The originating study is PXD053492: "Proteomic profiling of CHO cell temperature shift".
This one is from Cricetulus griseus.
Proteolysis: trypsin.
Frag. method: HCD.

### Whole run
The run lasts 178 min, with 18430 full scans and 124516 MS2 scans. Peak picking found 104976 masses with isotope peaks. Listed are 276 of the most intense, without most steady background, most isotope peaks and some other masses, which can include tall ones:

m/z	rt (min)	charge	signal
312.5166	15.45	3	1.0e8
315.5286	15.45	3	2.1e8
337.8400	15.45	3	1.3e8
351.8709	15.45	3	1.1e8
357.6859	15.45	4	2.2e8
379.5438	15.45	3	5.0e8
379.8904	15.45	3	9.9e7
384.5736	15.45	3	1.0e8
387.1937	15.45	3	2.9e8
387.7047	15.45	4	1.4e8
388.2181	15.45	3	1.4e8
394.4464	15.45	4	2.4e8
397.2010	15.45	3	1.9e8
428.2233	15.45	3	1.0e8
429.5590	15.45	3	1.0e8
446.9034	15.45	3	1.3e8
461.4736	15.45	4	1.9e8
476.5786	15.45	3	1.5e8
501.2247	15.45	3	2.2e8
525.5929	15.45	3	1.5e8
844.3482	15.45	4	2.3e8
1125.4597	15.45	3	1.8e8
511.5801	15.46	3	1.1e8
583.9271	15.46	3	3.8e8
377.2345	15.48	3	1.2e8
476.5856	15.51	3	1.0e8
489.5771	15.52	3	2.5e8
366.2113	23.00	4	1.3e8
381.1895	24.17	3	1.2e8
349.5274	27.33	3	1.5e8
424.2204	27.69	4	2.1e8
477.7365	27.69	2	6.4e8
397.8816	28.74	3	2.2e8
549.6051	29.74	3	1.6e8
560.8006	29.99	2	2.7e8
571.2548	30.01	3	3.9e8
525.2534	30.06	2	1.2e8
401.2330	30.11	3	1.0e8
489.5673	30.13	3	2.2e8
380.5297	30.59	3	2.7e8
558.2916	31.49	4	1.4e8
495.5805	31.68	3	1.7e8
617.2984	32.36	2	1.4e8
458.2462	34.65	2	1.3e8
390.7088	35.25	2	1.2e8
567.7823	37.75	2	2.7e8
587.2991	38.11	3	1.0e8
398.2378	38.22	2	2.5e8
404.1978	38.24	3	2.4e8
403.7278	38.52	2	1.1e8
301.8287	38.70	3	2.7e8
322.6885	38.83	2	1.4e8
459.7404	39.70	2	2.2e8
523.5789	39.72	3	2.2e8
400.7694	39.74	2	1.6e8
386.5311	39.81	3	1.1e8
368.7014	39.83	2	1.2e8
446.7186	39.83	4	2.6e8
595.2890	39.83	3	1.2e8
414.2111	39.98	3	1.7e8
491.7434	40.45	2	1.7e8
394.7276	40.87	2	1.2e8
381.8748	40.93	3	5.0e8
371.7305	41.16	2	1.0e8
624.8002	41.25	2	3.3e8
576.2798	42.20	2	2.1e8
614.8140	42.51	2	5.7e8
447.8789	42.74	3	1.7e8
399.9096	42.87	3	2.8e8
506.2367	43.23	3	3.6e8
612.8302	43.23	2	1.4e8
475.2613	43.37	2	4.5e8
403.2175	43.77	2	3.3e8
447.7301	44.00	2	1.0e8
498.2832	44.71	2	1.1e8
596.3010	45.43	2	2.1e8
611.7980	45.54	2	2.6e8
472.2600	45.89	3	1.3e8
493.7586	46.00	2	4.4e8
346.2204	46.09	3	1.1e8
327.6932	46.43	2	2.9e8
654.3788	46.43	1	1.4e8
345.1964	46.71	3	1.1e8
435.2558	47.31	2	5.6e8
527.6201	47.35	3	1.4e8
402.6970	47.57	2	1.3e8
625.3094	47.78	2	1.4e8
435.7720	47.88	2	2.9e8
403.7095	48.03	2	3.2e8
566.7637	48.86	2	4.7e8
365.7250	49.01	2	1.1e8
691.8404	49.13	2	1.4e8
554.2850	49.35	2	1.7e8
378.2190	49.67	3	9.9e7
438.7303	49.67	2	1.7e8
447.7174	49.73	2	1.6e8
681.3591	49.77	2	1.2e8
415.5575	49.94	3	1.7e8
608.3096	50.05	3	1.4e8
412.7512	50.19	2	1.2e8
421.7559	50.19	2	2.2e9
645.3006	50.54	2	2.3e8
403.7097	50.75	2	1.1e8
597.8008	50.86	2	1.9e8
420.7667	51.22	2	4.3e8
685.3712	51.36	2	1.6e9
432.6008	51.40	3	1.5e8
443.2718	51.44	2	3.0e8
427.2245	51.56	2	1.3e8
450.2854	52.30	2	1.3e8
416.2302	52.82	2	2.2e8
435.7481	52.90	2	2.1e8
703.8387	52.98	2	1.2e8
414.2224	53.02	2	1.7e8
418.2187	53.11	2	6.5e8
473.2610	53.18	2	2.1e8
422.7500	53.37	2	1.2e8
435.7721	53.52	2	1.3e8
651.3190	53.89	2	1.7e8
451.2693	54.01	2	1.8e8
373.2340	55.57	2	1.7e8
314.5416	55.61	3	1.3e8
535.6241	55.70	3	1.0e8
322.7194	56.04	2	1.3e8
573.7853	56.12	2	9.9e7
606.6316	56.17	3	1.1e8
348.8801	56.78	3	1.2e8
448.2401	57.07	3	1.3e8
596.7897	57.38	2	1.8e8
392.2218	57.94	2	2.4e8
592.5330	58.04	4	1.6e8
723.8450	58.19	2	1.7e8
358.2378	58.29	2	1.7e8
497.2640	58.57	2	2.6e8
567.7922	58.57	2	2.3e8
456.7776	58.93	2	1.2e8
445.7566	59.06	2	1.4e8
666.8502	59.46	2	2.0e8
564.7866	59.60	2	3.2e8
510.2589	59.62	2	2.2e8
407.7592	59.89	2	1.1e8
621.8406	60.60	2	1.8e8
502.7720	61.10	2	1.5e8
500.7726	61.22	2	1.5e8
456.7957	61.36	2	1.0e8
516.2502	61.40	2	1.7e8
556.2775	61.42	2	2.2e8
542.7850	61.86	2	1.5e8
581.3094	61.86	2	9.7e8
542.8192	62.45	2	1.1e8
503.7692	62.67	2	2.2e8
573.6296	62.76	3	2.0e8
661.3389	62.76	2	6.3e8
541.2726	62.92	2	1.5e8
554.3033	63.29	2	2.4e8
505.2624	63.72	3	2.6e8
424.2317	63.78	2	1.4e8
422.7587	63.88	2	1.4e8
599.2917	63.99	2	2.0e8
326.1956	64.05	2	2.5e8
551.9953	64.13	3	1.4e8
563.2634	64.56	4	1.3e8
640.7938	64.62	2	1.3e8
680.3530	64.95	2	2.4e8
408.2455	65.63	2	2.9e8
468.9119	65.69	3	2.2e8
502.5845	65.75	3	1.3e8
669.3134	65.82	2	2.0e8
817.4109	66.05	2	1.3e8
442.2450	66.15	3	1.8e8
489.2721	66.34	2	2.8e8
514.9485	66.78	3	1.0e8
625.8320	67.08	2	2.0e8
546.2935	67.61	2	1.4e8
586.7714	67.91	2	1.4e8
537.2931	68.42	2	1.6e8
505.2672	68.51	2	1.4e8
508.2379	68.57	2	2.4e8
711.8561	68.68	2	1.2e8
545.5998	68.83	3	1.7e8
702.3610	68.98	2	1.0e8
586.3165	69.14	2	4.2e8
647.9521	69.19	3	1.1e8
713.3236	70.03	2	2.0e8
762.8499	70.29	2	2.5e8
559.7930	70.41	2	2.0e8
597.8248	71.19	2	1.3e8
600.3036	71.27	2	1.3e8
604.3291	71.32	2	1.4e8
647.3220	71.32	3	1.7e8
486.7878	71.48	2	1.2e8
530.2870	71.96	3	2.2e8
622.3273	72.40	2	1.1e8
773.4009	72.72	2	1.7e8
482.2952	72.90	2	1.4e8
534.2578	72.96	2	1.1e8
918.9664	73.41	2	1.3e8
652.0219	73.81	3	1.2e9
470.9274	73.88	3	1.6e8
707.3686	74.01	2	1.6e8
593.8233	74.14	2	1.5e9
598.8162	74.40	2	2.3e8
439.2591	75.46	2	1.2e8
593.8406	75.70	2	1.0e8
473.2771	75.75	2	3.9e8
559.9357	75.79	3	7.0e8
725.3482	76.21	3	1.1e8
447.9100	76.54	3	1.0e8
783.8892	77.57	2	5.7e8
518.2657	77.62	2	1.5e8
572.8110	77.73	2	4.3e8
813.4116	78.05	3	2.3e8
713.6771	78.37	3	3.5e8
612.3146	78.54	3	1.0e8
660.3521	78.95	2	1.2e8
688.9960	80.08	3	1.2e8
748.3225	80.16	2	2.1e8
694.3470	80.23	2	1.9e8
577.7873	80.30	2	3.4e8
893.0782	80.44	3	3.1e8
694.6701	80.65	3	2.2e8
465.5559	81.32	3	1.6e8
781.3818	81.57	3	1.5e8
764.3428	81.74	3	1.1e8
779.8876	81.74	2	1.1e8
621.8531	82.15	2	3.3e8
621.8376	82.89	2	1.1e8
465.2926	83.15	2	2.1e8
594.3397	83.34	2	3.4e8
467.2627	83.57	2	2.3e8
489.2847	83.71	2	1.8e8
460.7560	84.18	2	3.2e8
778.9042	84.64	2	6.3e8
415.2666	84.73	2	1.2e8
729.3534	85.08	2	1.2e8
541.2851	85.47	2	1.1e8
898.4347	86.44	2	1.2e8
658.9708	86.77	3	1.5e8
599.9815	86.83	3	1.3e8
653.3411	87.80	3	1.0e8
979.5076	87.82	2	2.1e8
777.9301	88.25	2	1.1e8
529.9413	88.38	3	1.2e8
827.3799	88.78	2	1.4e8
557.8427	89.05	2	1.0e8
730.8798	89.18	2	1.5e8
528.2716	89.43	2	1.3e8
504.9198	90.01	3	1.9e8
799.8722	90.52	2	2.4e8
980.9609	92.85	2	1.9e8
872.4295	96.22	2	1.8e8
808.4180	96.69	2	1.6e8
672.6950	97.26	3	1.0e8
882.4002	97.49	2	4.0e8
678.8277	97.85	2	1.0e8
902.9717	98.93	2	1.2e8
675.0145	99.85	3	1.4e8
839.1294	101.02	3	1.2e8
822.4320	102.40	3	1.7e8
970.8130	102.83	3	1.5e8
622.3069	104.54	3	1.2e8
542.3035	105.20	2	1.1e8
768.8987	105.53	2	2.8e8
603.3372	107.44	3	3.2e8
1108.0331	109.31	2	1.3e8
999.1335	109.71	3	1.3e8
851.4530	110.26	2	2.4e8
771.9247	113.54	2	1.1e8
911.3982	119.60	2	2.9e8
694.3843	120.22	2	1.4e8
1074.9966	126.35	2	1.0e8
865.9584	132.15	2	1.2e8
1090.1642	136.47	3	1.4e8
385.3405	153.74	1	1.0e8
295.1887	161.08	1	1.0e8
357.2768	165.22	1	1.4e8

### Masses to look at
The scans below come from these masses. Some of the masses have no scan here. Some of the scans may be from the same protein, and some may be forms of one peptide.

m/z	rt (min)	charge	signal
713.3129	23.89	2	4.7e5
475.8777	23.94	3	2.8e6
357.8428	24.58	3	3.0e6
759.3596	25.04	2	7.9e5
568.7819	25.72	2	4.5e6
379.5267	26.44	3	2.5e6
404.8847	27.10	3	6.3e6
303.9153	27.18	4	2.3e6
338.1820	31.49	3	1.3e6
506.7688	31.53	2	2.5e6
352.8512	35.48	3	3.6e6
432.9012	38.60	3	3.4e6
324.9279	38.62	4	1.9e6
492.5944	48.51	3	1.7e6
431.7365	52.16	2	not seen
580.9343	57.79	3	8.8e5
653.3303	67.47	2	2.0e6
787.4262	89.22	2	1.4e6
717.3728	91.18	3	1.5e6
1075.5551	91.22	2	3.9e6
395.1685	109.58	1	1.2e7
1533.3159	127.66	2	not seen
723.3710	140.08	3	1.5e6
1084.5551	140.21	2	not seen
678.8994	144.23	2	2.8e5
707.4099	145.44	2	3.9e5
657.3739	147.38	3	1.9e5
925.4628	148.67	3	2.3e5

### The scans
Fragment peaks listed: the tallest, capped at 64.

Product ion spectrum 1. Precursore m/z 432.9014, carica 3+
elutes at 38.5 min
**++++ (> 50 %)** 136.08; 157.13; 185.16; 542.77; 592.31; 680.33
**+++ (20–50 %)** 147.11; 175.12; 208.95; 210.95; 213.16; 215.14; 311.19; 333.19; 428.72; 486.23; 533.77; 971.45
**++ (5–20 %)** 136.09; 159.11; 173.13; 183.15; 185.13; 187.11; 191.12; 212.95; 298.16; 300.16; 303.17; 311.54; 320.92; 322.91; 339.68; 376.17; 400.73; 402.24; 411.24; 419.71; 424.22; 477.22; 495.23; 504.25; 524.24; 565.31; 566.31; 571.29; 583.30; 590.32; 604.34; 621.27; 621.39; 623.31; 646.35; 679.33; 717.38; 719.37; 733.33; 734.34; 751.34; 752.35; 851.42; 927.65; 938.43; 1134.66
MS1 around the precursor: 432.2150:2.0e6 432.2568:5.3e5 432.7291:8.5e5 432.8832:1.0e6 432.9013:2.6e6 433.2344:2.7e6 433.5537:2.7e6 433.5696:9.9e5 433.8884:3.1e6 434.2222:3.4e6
Top hit: IVLDHEKEWK
Probability correct: 0.99
Ion assignments: {"y(1)": 147.11, "a(2)": 185.16, "b(2)": 213.16, "y(2)": 333.19, "y(6)-H2O(2+)": 419.71, "y(6)(2+)": 428.72, "y(7)-H2O(2+)": 477.22, "y(7)(2+)": 486.23, "y(8)-H2O(2+)": 533.77, "y(8)(2+)": 542.77, "y(9)-H2O(2+)": 583.30, "y(9)(2+)": 592.31, "y(5)": 719.37, "y(7)": 971.45}

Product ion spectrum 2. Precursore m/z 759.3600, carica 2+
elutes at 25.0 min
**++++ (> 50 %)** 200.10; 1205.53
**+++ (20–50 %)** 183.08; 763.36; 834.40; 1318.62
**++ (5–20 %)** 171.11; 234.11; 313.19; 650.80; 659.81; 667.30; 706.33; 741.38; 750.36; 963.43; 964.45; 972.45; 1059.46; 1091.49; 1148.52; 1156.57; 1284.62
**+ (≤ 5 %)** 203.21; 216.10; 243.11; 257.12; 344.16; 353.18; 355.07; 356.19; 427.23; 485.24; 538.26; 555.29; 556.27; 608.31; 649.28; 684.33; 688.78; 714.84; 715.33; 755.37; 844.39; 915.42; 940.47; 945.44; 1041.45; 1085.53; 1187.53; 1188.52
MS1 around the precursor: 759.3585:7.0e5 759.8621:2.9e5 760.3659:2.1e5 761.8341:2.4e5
Top hit: AQIGGQEAGKSEQSGA
Probability correct: 0.99
Ion assignments: {"internal IG": 171.11, "b(2)-NH3": 183.08, "b(2)": 200.10, "y(3)-H2O": 216.10, "y(3)": 234.11, "internal GGQ": 243.11, "b(3)": 313.19, "y(4)-H2O": 344.16, "b(4)-NH3": 353.18, "internal QIGG": 356.19, "b(5)": 427.23, "b(6)-NH3": 538.26, "b(6)": 555.29, "y(14)-H2O(2+)": 650.80, "y(14)(2+)": 659.81, "b(7)-NH3": 667.30, "b(7)": 684.33, "y(7)": 706.33, "b(15)(2+)": 714.84, "y(15)-NH3(2+)": 715.33, "precursor-H2O(2+)": 750.36, "b(8)": 755.37, "y(8)": 763.36, "y(9)": 834.40, "b(10)": 940.47, "y(10)-H2O": 945.44, "y(10)": 963.43, "y(11)": 1091.49, "y(12)": 1148.52, "b(12)": 1156.57, "y(13)-H2O": 1187.53, "y(13)-NH3": 1188.52, "y(13)": 1205.53, "b(13)": 1284.62, "y(14)": 1318.62}

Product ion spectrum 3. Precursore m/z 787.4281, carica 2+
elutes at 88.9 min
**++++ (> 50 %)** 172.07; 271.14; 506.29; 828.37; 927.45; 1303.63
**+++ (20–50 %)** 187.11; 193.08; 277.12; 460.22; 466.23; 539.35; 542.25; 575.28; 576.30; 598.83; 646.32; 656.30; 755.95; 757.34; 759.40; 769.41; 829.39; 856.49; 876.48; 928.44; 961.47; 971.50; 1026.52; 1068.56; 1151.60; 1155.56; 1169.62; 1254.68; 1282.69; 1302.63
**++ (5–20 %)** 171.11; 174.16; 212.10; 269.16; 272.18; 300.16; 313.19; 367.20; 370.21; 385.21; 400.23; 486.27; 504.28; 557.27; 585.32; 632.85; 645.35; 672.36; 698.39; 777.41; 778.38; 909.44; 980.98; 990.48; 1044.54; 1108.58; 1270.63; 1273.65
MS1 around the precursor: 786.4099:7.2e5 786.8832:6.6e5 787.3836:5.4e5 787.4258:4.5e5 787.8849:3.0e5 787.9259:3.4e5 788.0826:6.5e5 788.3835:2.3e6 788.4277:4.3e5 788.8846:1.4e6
Top hit: KYTLPPGVDPTLVSS
Probability correct: 0.95
Ion assignments: {"y(2)": 193.08, "b(7)-H2O(2+)": 370.21, "internal PPGVD": 466.23, "b(9)(2+)": 486.27, "b(4)": 506.29, "b(11)-H2O(2+)": 576.30, "b(11)(2+)": 585.32, "b(12)-H2O(2+)": 632.85, "b(8)": 856.49, "y(10)": 971.50, "b(10)": 1068.56, "b(11)-H2O": 1151.60, "b(11)": 1169.62, "b(12)": 1282.69}

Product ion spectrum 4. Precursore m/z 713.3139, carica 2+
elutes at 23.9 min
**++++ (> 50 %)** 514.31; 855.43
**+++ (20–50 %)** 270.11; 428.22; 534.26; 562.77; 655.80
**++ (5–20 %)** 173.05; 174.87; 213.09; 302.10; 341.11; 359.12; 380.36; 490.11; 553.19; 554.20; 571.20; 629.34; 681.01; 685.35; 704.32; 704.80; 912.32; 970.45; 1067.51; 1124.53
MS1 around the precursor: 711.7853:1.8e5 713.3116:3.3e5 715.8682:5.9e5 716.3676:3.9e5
Top hit: DGEGPDPEDPNRK
Probability correct: 0.99
Ion assignments: {"b(2)": 173.05, "internal PD": 213.09, "internal GPD": 270.11, "b(3)": 302.10, "b(4)-H2O": 341.11, "b(4)": 359.12, "y(7)(2+)": 428.22, "y(4)": 514.31, "y(9)(2+)": 534.26, "b(6)-H2O": 553.19, "internal PDPED": 554.20, "y(10)(2+)": 562.77, "b(6)": 571.20, "y(5)": 629.34, "y(12)(2+)": 655.80, "precursor-H2O(2+)": 704.32, "precursor-NH3(2+)": 704.80, "y(7)": 855.43, "b(9)": 912.32, "y(8)": 970.45, "y(9)": 1067.51, "y(10)": 1124.53}

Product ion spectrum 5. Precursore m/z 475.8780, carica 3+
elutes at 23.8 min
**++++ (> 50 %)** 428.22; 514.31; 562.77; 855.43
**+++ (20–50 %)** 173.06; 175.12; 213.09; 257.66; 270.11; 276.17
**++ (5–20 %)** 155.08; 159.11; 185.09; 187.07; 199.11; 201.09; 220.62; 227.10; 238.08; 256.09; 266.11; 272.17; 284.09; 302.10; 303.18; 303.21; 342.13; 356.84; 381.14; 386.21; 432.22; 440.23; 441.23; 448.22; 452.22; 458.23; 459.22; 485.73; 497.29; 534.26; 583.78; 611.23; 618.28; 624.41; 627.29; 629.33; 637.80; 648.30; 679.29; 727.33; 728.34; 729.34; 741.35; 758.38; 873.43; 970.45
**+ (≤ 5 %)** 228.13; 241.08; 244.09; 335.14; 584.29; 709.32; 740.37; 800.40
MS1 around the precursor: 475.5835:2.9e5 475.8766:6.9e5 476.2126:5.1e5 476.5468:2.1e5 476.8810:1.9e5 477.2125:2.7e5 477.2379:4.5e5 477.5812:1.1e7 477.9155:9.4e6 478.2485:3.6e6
Same neutral mass as scan 4, in a different charge state and at about the same time. Shared peaks include scan 4's b(2), b(3), y(4), y(7), y(7)(2+), y(8), y(9)(2+) and y(10)(2+).
Top hit: DGEGPDPEDPNRK
Probability correct: 0.99
Ion assignments: {"internal GP": 155.08, "b(2)": 173.06, "internal PD-CO": 185.09, "internal GE": 187.07, "internal PE-CO": 199.11, "internal PD": 213.09, "internal PE": 227.10, "internal GEG": 244.09, "y(4)(2+)": 257.66, "internal GPD": 270.11, "b(3)-H2O": 284.09, "b(3)": 302.10, "y(2)": 303.21, "internal DPE": 342.13, "y(7)(2+)": 428.22, "y(8)(2+)": 485.73, "y(4)-NH3": 497.29, "y(4)": 514.31, "y(9)(2+)": 534.26, "y(10)(2+)": 562.77, "y(11)(2+)": 627.29, "y(6)-H2O": 740.37, "y(6)-NH3": 741.35, "y(6)": 758.38, "y(7)": 855.43, "y(8)": 970.45}

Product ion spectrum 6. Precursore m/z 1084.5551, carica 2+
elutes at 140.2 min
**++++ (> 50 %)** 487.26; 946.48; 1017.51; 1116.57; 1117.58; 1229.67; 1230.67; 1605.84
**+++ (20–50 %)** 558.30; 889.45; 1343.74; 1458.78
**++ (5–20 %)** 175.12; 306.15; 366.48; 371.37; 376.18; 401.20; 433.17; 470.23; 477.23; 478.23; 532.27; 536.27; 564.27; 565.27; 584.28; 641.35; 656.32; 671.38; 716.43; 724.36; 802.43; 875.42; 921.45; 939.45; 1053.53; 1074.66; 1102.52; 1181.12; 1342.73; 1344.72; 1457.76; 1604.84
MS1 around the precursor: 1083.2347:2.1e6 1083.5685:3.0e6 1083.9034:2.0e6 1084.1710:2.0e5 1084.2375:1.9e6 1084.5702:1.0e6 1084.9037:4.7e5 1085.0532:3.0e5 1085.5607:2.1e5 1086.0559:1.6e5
Top hit: YADTLFDILVAGSMLAPGGTR
Probability correct: 0.99
Ion assignments: {"y(1)": 175.12, "internal ADTL": 401.20, "b(4)-H2O": 433.17, "y(5)-NH3": 470.23, "internal DTLF": 477.23, "y(5)": 487.26, "a(5)": 536.27, "y(6)": 558.30, "b(5)": 564.27, "y(7)": 671.38, "y(8)": 802.43, "y(9)": 889.45, "b(8)-H2O": 921.45, "b(8)": 939.45, "y(10)": 946.48, "y(11)": 1017.51, "y(12)": 1116.57, "y(12) iso1": 1117.58, "y(13)": 1229.67, "y(14)": 1342.73, "y(15)": 1457.76, "y(16)": 1604.84}

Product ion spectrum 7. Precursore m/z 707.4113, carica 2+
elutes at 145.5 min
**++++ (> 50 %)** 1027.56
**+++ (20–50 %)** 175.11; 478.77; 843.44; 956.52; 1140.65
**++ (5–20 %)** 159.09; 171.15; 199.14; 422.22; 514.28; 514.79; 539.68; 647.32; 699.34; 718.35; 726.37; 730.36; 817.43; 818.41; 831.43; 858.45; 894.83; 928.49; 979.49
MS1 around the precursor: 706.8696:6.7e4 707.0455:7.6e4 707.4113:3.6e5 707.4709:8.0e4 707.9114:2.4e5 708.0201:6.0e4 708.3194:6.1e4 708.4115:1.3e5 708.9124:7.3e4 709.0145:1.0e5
Top hit: VPIPC(cam)YLIALVVG
Probability correct: 0.98
Ion assignments: {"internal VV-CO": 171.15, "y(2)": 175.11, "internal VV": 199.14, "internal PC(cam)YLI": 647.32, "internal PC(cam)YLIA": 718.35, "b(6)": 730.36, "b(7)": 843.44, "b(8)": 956.52, "b(9)": 1027.56, "b(10)": 1140.65}

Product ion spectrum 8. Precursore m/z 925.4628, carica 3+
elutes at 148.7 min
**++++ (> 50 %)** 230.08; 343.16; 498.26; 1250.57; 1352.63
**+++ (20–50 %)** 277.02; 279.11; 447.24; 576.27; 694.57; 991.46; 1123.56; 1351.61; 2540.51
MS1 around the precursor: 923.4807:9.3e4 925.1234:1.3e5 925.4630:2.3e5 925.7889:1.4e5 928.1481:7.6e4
Top hit: NDLPETAVIGLLWTC(cam)VMNAVEWNK via the M+1 peak
Probability correct: 0.90
Ion assignments: {"b(2)": 230.08, "b(3)": 343.16, "y(3)": 447.24, "internal PETAV": 498.26, "y(4)": 576.27, "y(8)": 991.46, "y(10)": 1250.57, "y(11)": 1351.61}

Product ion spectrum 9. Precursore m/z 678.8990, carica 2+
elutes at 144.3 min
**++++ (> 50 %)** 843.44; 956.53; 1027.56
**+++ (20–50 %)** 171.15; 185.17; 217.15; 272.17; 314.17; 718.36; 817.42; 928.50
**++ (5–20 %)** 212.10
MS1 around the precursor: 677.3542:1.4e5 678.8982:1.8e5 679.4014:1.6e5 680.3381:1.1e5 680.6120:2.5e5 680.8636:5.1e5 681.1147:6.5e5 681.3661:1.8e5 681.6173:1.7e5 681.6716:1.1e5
Compared with scan 7, this peptide measures about 57.02 Da lighter. Shared peaks include that scan's b(7), b(8) and b(9).
Top hit: VPIPC(cam)YLIALVV
Probability correct: 0.90
Ion assignments: {"y(2)": 217.15, "internal PC(cam)YLIA": 718.36, "b(7)": 843.44, "b(8)": 956.53, "b(9)": 1027.56}

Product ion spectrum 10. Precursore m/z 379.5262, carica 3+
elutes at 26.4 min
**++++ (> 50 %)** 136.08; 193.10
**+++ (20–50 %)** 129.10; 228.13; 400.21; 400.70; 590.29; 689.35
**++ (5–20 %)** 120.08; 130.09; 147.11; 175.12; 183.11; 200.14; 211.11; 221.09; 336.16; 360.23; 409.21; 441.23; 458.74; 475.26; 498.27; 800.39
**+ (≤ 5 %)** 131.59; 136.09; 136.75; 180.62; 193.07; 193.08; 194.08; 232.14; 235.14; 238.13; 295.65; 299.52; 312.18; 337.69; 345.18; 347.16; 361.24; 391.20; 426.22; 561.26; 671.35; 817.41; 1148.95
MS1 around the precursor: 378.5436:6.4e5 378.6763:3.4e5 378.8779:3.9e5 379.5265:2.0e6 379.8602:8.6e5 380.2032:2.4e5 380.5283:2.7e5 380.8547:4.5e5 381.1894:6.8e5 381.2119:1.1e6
Top hit: GYVQVDDGRK
Probability correct: 0.99
Ion assignments: {"y(1)-H2O": 129.10, "y(1)-NH3": 130.09, "Imm-Y": 136.08, "y(1)": 147.11, "y(3)(2+)": 180.62, "a(2)": 193.10, "internal VQ-CO": 200.14, "b(2)": 221.09, "internal VQ": 228.13, "y(4)(2+)": 238.13, "y(5)(2+)": 295.65, "y(6)(2+)": 345.18, "y(3)": 360.23, "internal YVQ": 391.20, "y(7)-H2O(2+)": 400.21, "y(7)-NH3(2+)": 400.70, "y(7)(2+)": 409.21, "y(8)(2+)": 458.74, "y(4)": 475.26, "y(5)": 590.29, "y(6)-H2O": 671.35, "y(6)": 689.35, "y(7)-NH3": 800.39, "y(7)": 817.41}

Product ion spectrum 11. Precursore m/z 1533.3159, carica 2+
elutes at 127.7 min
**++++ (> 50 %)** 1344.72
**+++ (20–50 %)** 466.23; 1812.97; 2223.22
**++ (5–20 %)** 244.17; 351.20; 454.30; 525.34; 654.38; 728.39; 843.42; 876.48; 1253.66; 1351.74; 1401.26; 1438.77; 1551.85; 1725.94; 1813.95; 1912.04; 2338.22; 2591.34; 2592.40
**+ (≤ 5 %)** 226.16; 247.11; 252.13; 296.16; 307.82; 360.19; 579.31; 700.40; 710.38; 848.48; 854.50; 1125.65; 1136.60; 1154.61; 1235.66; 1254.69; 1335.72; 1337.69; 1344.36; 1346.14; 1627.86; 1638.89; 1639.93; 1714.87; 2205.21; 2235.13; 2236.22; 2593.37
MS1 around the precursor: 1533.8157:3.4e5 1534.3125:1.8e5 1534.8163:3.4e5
Top hit: YTLPPGVDPTLVSSSLSPEGTLTVEAPLPK
Probability correct: 0.99
Ion assignments: {"y(2)-H2O": 226.16, "y(2)": 244.17, "b(2)-H2O": 247.11, "internal PPG": 252.13, "internal PPGV": 351.20, "b(3)-H2O": 360.19, "y(4)": 454.30, "internal PPGVD": 466.23, "y(5)": 525.34, "y(6)": 654.38, "a(7)": 700.40, "b(7)-H2O": 710.38, "b(7)": 728.39, "b(8)": 843.42, "y(8)": 854.50, "y(11)": 1125.65, "b(11)-H2O": 1136.60, "b(11)": 1154.61, "b(12)-H2O": 1235.66, "b(12)": 1253.66, "y(12)": 1254.69, "y(27)-H2O(2+)": 1335.72, "y(27)(2+)": 1344.72, "y(13)": 1351.74, "y(28)(2+)": 1401.26, "y(14)": 1438.77, "y(15)": 1551.85, "b(16)": 1627.86, "y(16)": 1638.89, "b(17)": 1714.87, "y(17)": 1725.94, "y(18)": 1812.97, "y(19)": 1912.04, "y(22)-H2O": 2205.21, "y(22)": 2223.22, "y(23)": 2338.22, "y(26)": 2591.34}

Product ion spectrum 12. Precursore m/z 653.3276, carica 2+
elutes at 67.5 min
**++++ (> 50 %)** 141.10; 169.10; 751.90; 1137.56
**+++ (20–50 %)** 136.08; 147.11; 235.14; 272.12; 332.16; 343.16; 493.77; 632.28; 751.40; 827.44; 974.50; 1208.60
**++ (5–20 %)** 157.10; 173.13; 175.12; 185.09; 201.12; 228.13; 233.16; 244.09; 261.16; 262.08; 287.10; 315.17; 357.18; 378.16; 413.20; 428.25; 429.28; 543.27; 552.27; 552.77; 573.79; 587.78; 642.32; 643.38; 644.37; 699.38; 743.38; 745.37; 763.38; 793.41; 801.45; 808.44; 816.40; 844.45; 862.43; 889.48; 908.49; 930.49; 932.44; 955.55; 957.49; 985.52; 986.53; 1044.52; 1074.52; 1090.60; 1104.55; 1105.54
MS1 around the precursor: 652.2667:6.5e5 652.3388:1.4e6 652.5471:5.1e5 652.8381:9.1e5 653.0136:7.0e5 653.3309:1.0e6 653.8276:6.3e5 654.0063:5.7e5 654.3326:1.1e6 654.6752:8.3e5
Top hit: PAYFQRPENAL
Probability correct: 0.99
Ion assignments: {"Imm-Y": 136.08, "a(2)": 141.10, "b(2)": 169.10, "b(3)": 332.16, "y(5)": 543.27, "b(9)(2+)": 552.27, "b(9)(2+) iso1": 552.77, "b(10)(2+)": 587.78, "y(6)": 699.38, "b(6)": 763.38, "y(7)": 827.44, "y(8)": 974.50, "y(9)": 1137.56, "y(10)": 1208.60}

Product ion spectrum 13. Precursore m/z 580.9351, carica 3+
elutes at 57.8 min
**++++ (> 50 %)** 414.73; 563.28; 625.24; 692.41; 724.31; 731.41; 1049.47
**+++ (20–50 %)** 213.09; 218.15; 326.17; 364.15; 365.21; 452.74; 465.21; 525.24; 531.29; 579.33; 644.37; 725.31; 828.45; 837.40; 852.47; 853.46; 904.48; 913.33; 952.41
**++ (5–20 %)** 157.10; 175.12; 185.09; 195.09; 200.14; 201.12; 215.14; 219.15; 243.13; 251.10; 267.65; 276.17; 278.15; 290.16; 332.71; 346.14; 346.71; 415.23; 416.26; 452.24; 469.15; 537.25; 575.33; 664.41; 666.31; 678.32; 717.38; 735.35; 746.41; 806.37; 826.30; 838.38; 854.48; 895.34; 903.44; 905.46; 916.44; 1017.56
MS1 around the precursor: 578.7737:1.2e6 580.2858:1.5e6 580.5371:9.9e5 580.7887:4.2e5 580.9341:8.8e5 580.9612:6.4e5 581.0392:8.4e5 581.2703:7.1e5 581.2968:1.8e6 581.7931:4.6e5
Top hit: NC(cam)GHLEDSPSLDQLR
Probability correct: 0.99
Ion assignments: {"y(1)": 175.12, "y(7)(2+)": 414.73, "y(3)": 416.26, "b(4)": 469.15, "y(4)": 531.29, "y(5)": 644.37, "y(6)": 731.41, "y(7)": 828.45, "b(8)-H2O": 895.34, "b(8)": 913.33}
Probably mixed in: KAHEILPDLVC(cam)C(cam)SAK (3+), giving b(2) 200.14, y(2) 218.15, y(4) 465.21, b(5) 579.33, y(5) 625.24, y(6) 724.31, b(9) 1017.56, y(9) 1049.47

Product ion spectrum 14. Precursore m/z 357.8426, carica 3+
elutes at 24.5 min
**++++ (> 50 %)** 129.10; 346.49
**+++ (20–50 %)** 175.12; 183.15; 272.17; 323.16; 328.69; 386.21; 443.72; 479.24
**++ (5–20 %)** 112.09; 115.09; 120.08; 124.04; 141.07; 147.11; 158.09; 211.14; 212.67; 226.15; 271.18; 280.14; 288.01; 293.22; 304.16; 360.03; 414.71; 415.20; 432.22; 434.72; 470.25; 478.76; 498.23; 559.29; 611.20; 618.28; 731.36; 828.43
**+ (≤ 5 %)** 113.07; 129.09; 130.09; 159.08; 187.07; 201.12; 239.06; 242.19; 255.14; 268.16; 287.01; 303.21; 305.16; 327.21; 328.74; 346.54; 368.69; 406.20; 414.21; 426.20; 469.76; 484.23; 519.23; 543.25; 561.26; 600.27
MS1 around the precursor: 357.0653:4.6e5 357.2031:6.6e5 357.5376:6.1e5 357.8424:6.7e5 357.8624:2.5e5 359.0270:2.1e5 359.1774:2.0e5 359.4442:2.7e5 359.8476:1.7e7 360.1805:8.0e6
Top hit: NADDDRIPR
Probability correct: 0.99
Ion assignments: {"Imm-R-NH3": 112.09, "a(2)": 158.09, "y(1)": 175.12, "y(2)-NH3": 255.14, "y(4)(2+)": 271.18, "y(2)": 272.17, "y(5)(2+)": 328.69, "y(6)(2+)": 386.21, "y(7)-H2O(2+)": 434.72, "y(7)(2+)": 443.72, "y(8)(2+)": 479.24}
Probably mixed in: LKPLGEQER (3+), giving b(2) 242.19, y(2) 304.16, y(3) 432.22, y(4) 561.26, y(5) 618.28, y(6) 731.36

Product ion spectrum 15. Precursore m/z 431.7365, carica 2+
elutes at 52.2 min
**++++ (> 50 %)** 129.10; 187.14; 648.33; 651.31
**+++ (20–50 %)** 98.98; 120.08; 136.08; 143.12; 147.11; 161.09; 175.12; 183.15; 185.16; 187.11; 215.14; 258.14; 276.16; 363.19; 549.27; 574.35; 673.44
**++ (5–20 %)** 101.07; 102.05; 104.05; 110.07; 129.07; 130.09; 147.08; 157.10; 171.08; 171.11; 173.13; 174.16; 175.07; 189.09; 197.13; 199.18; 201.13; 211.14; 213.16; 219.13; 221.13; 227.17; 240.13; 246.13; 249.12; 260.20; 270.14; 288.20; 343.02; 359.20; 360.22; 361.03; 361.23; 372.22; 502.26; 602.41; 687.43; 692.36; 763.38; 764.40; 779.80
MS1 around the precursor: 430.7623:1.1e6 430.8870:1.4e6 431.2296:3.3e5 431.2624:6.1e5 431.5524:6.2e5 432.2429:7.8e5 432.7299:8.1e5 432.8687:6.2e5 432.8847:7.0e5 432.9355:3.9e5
Top hit: TLVWSEK
Probability correct: 0.99
Ion assignments: {"Imm-E": 102.05, "y(1)-H2O": 129.10, "y(1)-NH3": 130.09, "y(1)": 147.11, "a(2)": 187.14, "b(2)-H2O": 197.13, "b(2)": 215.14, "y(2)-H2O": 258.14, "y(2)": 276.16, "y(3)": 363.19, "y(4)": 549.27, "y(5)": 648.33}

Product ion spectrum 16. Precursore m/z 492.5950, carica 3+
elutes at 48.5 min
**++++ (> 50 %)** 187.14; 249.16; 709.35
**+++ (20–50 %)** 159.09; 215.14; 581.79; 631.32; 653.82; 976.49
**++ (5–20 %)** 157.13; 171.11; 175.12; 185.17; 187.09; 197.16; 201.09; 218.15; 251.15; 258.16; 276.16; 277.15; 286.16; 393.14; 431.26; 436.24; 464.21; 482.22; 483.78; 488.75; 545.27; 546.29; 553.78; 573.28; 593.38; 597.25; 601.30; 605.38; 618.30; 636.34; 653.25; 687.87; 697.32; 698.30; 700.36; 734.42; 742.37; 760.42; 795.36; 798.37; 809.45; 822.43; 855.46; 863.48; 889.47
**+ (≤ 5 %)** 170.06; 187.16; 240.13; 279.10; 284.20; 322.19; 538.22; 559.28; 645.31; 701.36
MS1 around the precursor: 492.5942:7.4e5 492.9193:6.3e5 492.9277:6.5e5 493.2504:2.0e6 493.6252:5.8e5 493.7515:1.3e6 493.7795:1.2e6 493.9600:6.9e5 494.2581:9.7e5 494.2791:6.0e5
Relative to scan 15, the neutral mass is about 613.30 Da heavier. The peaks in common include scan 15's b(2) and y(2). Shifted by that mass: that scan's y(1) to 760.42 (y(6) here), y(3) to 976.49 (y(8) here).
Top hit: TLVWSEKEQVEK
Probability correct: 0.99
Ion assignments: {"Imm-W": 159.09, "a(2)": 187.14, "b(2)": 215.14, "y(2)": 276.16, "y(8)(2+)": 488.75, "y(9)-NH3(2+)": 573.28, "y(9)(2+)": 581.79, "y(10)(2+)": 631.32, "y(11)(2+)": 687.87, "y(6)": 760.42, "y(7)": 889.47, "y(8)": 976.49}

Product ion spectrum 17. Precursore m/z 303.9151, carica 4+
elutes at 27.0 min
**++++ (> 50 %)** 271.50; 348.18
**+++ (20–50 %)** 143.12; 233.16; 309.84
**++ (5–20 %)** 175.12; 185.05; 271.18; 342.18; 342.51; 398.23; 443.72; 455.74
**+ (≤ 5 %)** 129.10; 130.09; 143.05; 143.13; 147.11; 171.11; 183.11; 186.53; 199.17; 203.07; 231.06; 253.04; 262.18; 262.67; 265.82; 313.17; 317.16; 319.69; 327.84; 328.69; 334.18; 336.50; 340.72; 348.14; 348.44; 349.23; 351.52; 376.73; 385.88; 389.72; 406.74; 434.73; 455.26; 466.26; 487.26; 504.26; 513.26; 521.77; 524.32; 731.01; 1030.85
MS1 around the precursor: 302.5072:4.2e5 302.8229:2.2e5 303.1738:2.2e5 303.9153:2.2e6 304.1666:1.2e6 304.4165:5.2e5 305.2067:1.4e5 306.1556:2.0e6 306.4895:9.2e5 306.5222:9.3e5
Top hit: GLDDDRPLRR
Probability correct: 0.99
Ion assignments: {"a(2)": 143.12, "b(2)": 171.11, "y(1)": 175.12, "internal DD-CO": 203.07, "internal DD": 231.06, "y(5)(3+)": 233.16, "y(4)-NH3(2+)": 262.67, "y(4)(2+)": 271.18, "y(6)(3+)": 271.50, "y(7)(3+)": 309.84, "y(5)-NH3(2+)": 340.72, "y(8)(3+)": 348.18, "y(5)(2+)": 349.23, "y(9)(3+)": 385.88, "y(6)-NH3(2+)": 398.23, "y(6)(2+)": 406.74, "y(7)-NH3(2+)": 455.74, "y(8)-NH3(2+)": 513.26, "y(8)(2+)": 521.77, "y(4)-NH3": 524.32}

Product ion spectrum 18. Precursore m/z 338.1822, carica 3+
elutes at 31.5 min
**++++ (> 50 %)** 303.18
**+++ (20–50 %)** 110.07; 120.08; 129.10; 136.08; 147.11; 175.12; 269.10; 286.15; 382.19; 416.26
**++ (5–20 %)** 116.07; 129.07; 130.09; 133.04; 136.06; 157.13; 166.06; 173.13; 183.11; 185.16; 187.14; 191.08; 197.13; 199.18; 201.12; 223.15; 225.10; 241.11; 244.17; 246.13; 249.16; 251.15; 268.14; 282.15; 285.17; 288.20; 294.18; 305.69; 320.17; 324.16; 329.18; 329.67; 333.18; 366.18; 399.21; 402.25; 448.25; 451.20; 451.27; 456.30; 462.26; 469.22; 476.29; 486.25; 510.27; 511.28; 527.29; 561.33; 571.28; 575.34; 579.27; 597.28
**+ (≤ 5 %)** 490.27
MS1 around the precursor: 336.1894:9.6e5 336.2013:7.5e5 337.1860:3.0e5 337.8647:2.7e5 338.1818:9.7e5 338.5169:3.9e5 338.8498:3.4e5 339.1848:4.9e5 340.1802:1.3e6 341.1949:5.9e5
Top hit: MHLSQIQR
Probability correct: 0.99
Ion assignments: {"Imm-H": 110.07, "internal LS-CO": 173.13, "y(1)": 175.12, "internal LS-H2O": 183.11, "internal LS": 201.12, "internal HL-CO": 223.15, "a(2)": 241.11, "internal HL": 251.15, "b(2)": 269.10, "y(2)-H2O": 285.17, "y(2)-NH3": 286.15, "y(2)": 303.18, "internal LSQ": 329.18, "b(3)": 382.19, "y(3)": 416.26, "b(4)": 469.22, "y(4)-NH3": 527.29, "b(5)-H2O": 579.27, "b(5)": 597.28}

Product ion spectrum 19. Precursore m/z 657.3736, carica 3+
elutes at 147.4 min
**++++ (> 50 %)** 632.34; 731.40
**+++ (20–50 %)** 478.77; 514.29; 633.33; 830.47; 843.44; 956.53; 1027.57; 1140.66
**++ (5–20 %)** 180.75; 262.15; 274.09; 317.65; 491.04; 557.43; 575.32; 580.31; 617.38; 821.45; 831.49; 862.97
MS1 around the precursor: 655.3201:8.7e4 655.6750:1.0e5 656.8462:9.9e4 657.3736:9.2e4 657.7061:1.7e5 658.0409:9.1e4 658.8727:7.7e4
Compared with scan 7, the neutral mass is about 556.29 Da heavier. The peaks in common include that scan's b(7), b(8), b(9) and b(10). Moved by the same mass: that scan's y(2) to 731.40 (y(7) here).
Top hit: VPIPC(cam)YLIALVVGALESR
Probability correct: 0.90
Ion assignments: {"y(2)": 262.15, "y(5)": 575.32, "y(6)": 632.34, "y(7)": 731.40, "y(8)": 830.47, "b(7)": 843.44, "b(8)": 956.53, "b(9)": 1027.57, "b(10)": 1140.66}

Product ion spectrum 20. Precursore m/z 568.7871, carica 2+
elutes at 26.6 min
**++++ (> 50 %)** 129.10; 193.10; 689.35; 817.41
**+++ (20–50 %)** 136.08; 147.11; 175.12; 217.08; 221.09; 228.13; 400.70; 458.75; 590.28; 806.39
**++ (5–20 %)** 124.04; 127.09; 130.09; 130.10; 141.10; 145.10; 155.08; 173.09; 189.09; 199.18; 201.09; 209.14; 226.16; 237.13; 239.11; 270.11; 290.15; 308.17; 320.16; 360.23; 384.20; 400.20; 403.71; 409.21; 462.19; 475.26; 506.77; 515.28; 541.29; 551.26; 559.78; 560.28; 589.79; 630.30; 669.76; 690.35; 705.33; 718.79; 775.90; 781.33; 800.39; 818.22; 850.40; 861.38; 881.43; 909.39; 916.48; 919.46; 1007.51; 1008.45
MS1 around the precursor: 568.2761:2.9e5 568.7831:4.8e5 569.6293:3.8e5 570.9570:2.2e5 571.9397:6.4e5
Same neutral mass as scan 10, in a different charge state and at about the same time. The peaks in common include that scan's y(1), y(3), y(4), y(5), y(6), y(7), y(7)(2+) and y(8)(2+).
Top hit: GYVQVDDGRK
Probability correct: 0.99
Ion assignments: {"y(1)-H2O": 129.10, "y(1)-NH3": 130.09, "Imm-Y": 136.08, "y(1)": 147.11, "a(2)": 193.10, "b(2)": 221.09, "internal VQ": 228.13, "b(3)": 320.16, "y(3)": 360.23, "y(7)-H2O(2+)": 400.20, "y(7)-NH3(2+)": 400.70, "y(7)(2+)": 409.21, "y(8)(2+)": 458.75, "y(4)": 475.26, "precursor-NH3(2+)": 560.28, "y(5)": 590.28, "y(6)": 689.35, "y(7)-NH3": 800.39, "y(7)": 817.41, "y(8)": 916.48}

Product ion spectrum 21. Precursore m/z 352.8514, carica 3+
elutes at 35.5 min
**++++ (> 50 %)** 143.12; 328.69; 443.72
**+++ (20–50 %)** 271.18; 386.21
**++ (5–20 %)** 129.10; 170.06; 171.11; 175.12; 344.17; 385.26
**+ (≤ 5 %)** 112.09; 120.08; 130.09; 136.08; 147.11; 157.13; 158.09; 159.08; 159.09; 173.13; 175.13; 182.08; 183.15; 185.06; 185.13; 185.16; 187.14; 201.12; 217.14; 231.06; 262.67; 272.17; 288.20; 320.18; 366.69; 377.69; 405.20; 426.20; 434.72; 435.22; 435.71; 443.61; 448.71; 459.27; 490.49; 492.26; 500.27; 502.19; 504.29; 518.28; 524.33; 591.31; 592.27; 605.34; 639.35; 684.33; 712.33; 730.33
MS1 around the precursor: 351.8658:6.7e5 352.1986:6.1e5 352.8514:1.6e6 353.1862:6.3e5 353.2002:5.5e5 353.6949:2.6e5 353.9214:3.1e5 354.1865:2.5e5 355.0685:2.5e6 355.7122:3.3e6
Against scan 17, this peptide measures about 156.10 Da lighter. The peaks in common include scan 17's b(2) and y(1). Shifted by that mass, divided by the ion's charge: that scan's y(5)(2+) to 271.18 (y(4)(2+) here), y(6)(2+) to 328.69 (y(5)(2+) here), y(8)(2+) to 443.72 (y(7)(2+) here).
Top hit: GLDDDRPLR
Probability correct: 0.99
Ion assignments: {"Imm-R-NH3": 112.09, "a(2)": 143.12, "y(1)-NH3": 158.09, "b(2)": 171.11, "y(1)": 175.12, "internal DD": 231.06, "y(4)-NH3(2+)": 262.67, "y(4)(2+)": 271.18, "y(2)": 288.20, "y(5)-NH3(2+)": 320.18, "y(5)(2+)": 328.69, "y(6)-NH3(2+)": 377.69, "y(3)": 385.26, "y(6)(2+)": 386.21, "y(7)-H2O(2+)": 434.72, "y(7)(2+)": 443.72, "y(8)(2+)": 500.27, "internal DDDR": 502.19, "y(4)-NH3": 524.33, "y(5)-NH3": 639.35}

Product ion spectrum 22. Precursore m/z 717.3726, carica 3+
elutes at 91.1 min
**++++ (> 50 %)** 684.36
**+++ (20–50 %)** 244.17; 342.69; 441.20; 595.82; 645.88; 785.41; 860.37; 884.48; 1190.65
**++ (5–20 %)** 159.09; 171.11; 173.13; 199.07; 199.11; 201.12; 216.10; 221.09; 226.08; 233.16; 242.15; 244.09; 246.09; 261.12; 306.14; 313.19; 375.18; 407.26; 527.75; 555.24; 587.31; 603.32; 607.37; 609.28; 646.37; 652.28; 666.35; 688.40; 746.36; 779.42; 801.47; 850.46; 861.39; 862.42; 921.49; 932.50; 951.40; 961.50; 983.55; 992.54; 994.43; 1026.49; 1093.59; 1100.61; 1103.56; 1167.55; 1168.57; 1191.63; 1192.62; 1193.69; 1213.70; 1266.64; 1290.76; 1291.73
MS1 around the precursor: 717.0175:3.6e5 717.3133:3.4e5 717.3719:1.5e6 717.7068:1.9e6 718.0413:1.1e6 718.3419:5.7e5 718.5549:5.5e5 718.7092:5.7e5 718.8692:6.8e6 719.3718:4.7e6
Top hit: AAYPDLDNPPLVVTPSQQPK
Probability correct: 0.90
Ion assignments: {"y(2)": 244.17, "b(3)": 306.14, "y(6)(2+)": 342.69, "internal PPLV": 407.26, "internal PSQQ": 441.20, "internal PDLDN": 555.24, "y(5)": 587.31, "y(12)(2+)": 645.88, "y(6)-H2O": 666.35, "y(6)": 684.36, "y(7)": 785.41, "b(8)": 860.37, "y(8)": 884.48, "y(9)": 983.55, "b(11)": 1167.55, "y(11)": 1193.69, "b(12)": 1266.64, "y(12)": 1290.76}

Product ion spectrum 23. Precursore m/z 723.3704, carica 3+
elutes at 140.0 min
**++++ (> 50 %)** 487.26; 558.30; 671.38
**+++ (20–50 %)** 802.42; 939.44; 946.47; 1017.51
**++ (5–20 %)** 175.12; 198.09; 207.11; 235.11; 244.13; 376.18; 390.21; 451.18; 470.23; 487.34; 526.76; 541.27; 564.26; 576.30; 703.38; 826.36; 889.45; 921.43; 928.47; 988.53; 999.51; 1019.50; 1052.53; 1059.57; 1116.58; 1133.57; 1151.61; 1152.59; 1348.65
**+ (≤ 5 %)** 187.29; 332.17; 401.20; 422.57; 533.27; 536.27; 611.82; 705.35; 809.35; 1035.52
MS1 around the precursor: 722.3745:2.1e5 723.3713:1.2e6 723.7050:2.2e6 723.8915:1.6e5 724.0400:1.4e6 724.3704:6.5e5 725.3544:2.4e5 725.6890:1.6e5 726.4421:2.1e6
The same neutral mass as scan 6, in a different charge state and at about the same time. Shared peaks include scan 6's y(5), y(6), y(7), y(8), y(9), y(10), y(11) and y(12).
Top hit: YADTLFDILVAGSMLAPGGTR
Probability correct: 0.99
Ion assignments: {"y(1)": 175.12, "a(2)": 207.11, "b(2)": 235.11, "y(5)(2+)": 244.13, "internal SML": 332.17, "y(4)": 390.21, "internal ADTL": 401.20, "b(4)": 451.18, "y(5)-NH3": 470.23, "y(5)": 487.26, "a(5)": 536.27, "y(6)-NH3": 541.27, "y(6)": 558.30, "b(5)": 564.26, "y(7)": 671.38, "y(8)": 802.42, "b(7)": 826.36, "y(9)": 889.45, "b(8)-H2O": 921.43, "y(10)-H2O": 928.47, "b(8)": 939.44, "y(10)": 946.47, "y(11)-H2O": 999.51, "y(11)": 1017.51, "b(9)": 1052.53, "y(12)": 1116.58, "b(10)-H2O": 1133.57}

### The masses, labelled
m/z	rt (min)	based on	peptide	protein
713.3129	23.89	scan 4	DGEGPDPEDPNRK	Lta4h
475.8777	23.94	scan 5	DGEGPDPEDPNRK	Lta4h
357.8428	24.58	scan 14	NADDDRIPR	Eif3a
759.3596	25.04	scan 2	AQIGGQEAGKSEQSGA	Hspb1
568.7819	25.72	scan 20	GYVQVDDGRK	RARS1
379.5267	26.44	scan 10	GYVQVDDGRK	RARS1
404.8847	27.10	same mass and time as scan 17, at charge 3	GLDDDRPLRR	Eif3a
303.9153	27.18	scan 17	GLDDDRPLRR	Eif3a
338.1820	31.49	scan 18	MHLSQIQR	Eif3a
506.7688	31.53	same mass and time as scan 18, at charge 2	MHLSQIQR	Eif3a
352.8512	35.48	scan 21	GLDDDRPLR	Eif3a
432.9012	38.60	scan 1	IVLDHEKEWK	RARS1
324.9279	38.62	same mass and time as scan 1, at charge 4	IVLDHEKEWK	RARS1
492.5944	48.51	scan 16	TLVWSEKEQVEK	Lta4h
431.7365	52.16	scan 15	TLVWSEK	Lta4h
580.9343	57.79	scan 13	NC(cam)GHLEDSPSLDQLR	RARS1
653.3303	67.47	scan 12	PAYFQRPENAL	Eif3a
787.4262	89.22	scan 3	KYTLPPGVDPTLVSS	Hspb1
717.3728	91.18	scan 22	AAYPDLDNPPLVVTPSQQPK	RARS1
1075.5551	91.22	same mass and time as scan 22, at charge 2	AAYPDLDNPPLVVTPSQQPK	RARS1
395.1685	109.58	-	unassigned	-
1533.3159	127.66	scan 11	YTLPPGVDPTLVSSSLSPEGTLTVEAPLPK	Hspb1
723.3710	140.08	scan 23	YADTLFDILVAGSMLAPGGTR	Bzw2
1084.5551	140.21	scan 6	YADTLFDILVAGSMLAPGGTR	Bzw2
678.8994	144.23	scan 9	VPIPC(cam)YLIALVV	Lta4h
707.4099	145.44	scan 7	VPIPC(cam)YLIALVVG	Lta4h
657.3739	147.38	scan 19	VPIPC(cam)YLIALVVGALESR	Lta4h
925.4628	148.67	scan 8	NDLPETAVIGLLWTC(cam)VMNAVEWNK via the M+1 peak	Bzw2

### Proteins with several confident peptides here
- Scans 1, 10, 13, 20 and 22: 4 peptides of Arginine--tRNA ligase, cytoplasmic (RARS1, P37880). These scans cover residues 31-45, 91-110, 354-363 and 565-574 of its 661 residues.
- Scans 2, 3 and 11: 3 peptides of Heat shock protein beta-1 (Hspb1, A0A8C2QII0). These scans cover residues 149-179 and 197-212 of its 213 residues.
- Scans 4, 5, 7, 9, 15, 16 and 19: 6 peptides of Leukotriene A(4) hydrolase (Lta4h, A0A3L7IHY9). These scans cover residues 176-188, 196-213 and 219-230 of its 611 residues.
- Scans 6, 8 and 23: 2 peptides of eIF5-mimic protein 1 (Bzw2, A0A3L7HHZ8). These scans cover residues 64-84 and 286-309 of its 419 residues.
- Scans 12, 14, 17, 18 and 21: 5 peptides of Eukaryotic translation initiation factor 3 subunit A (Eif3a, A0A8C2LEX6). These scans cover residues 2-12, 203-210, 1021-1030 and 1112-1120 of its 1361 residues.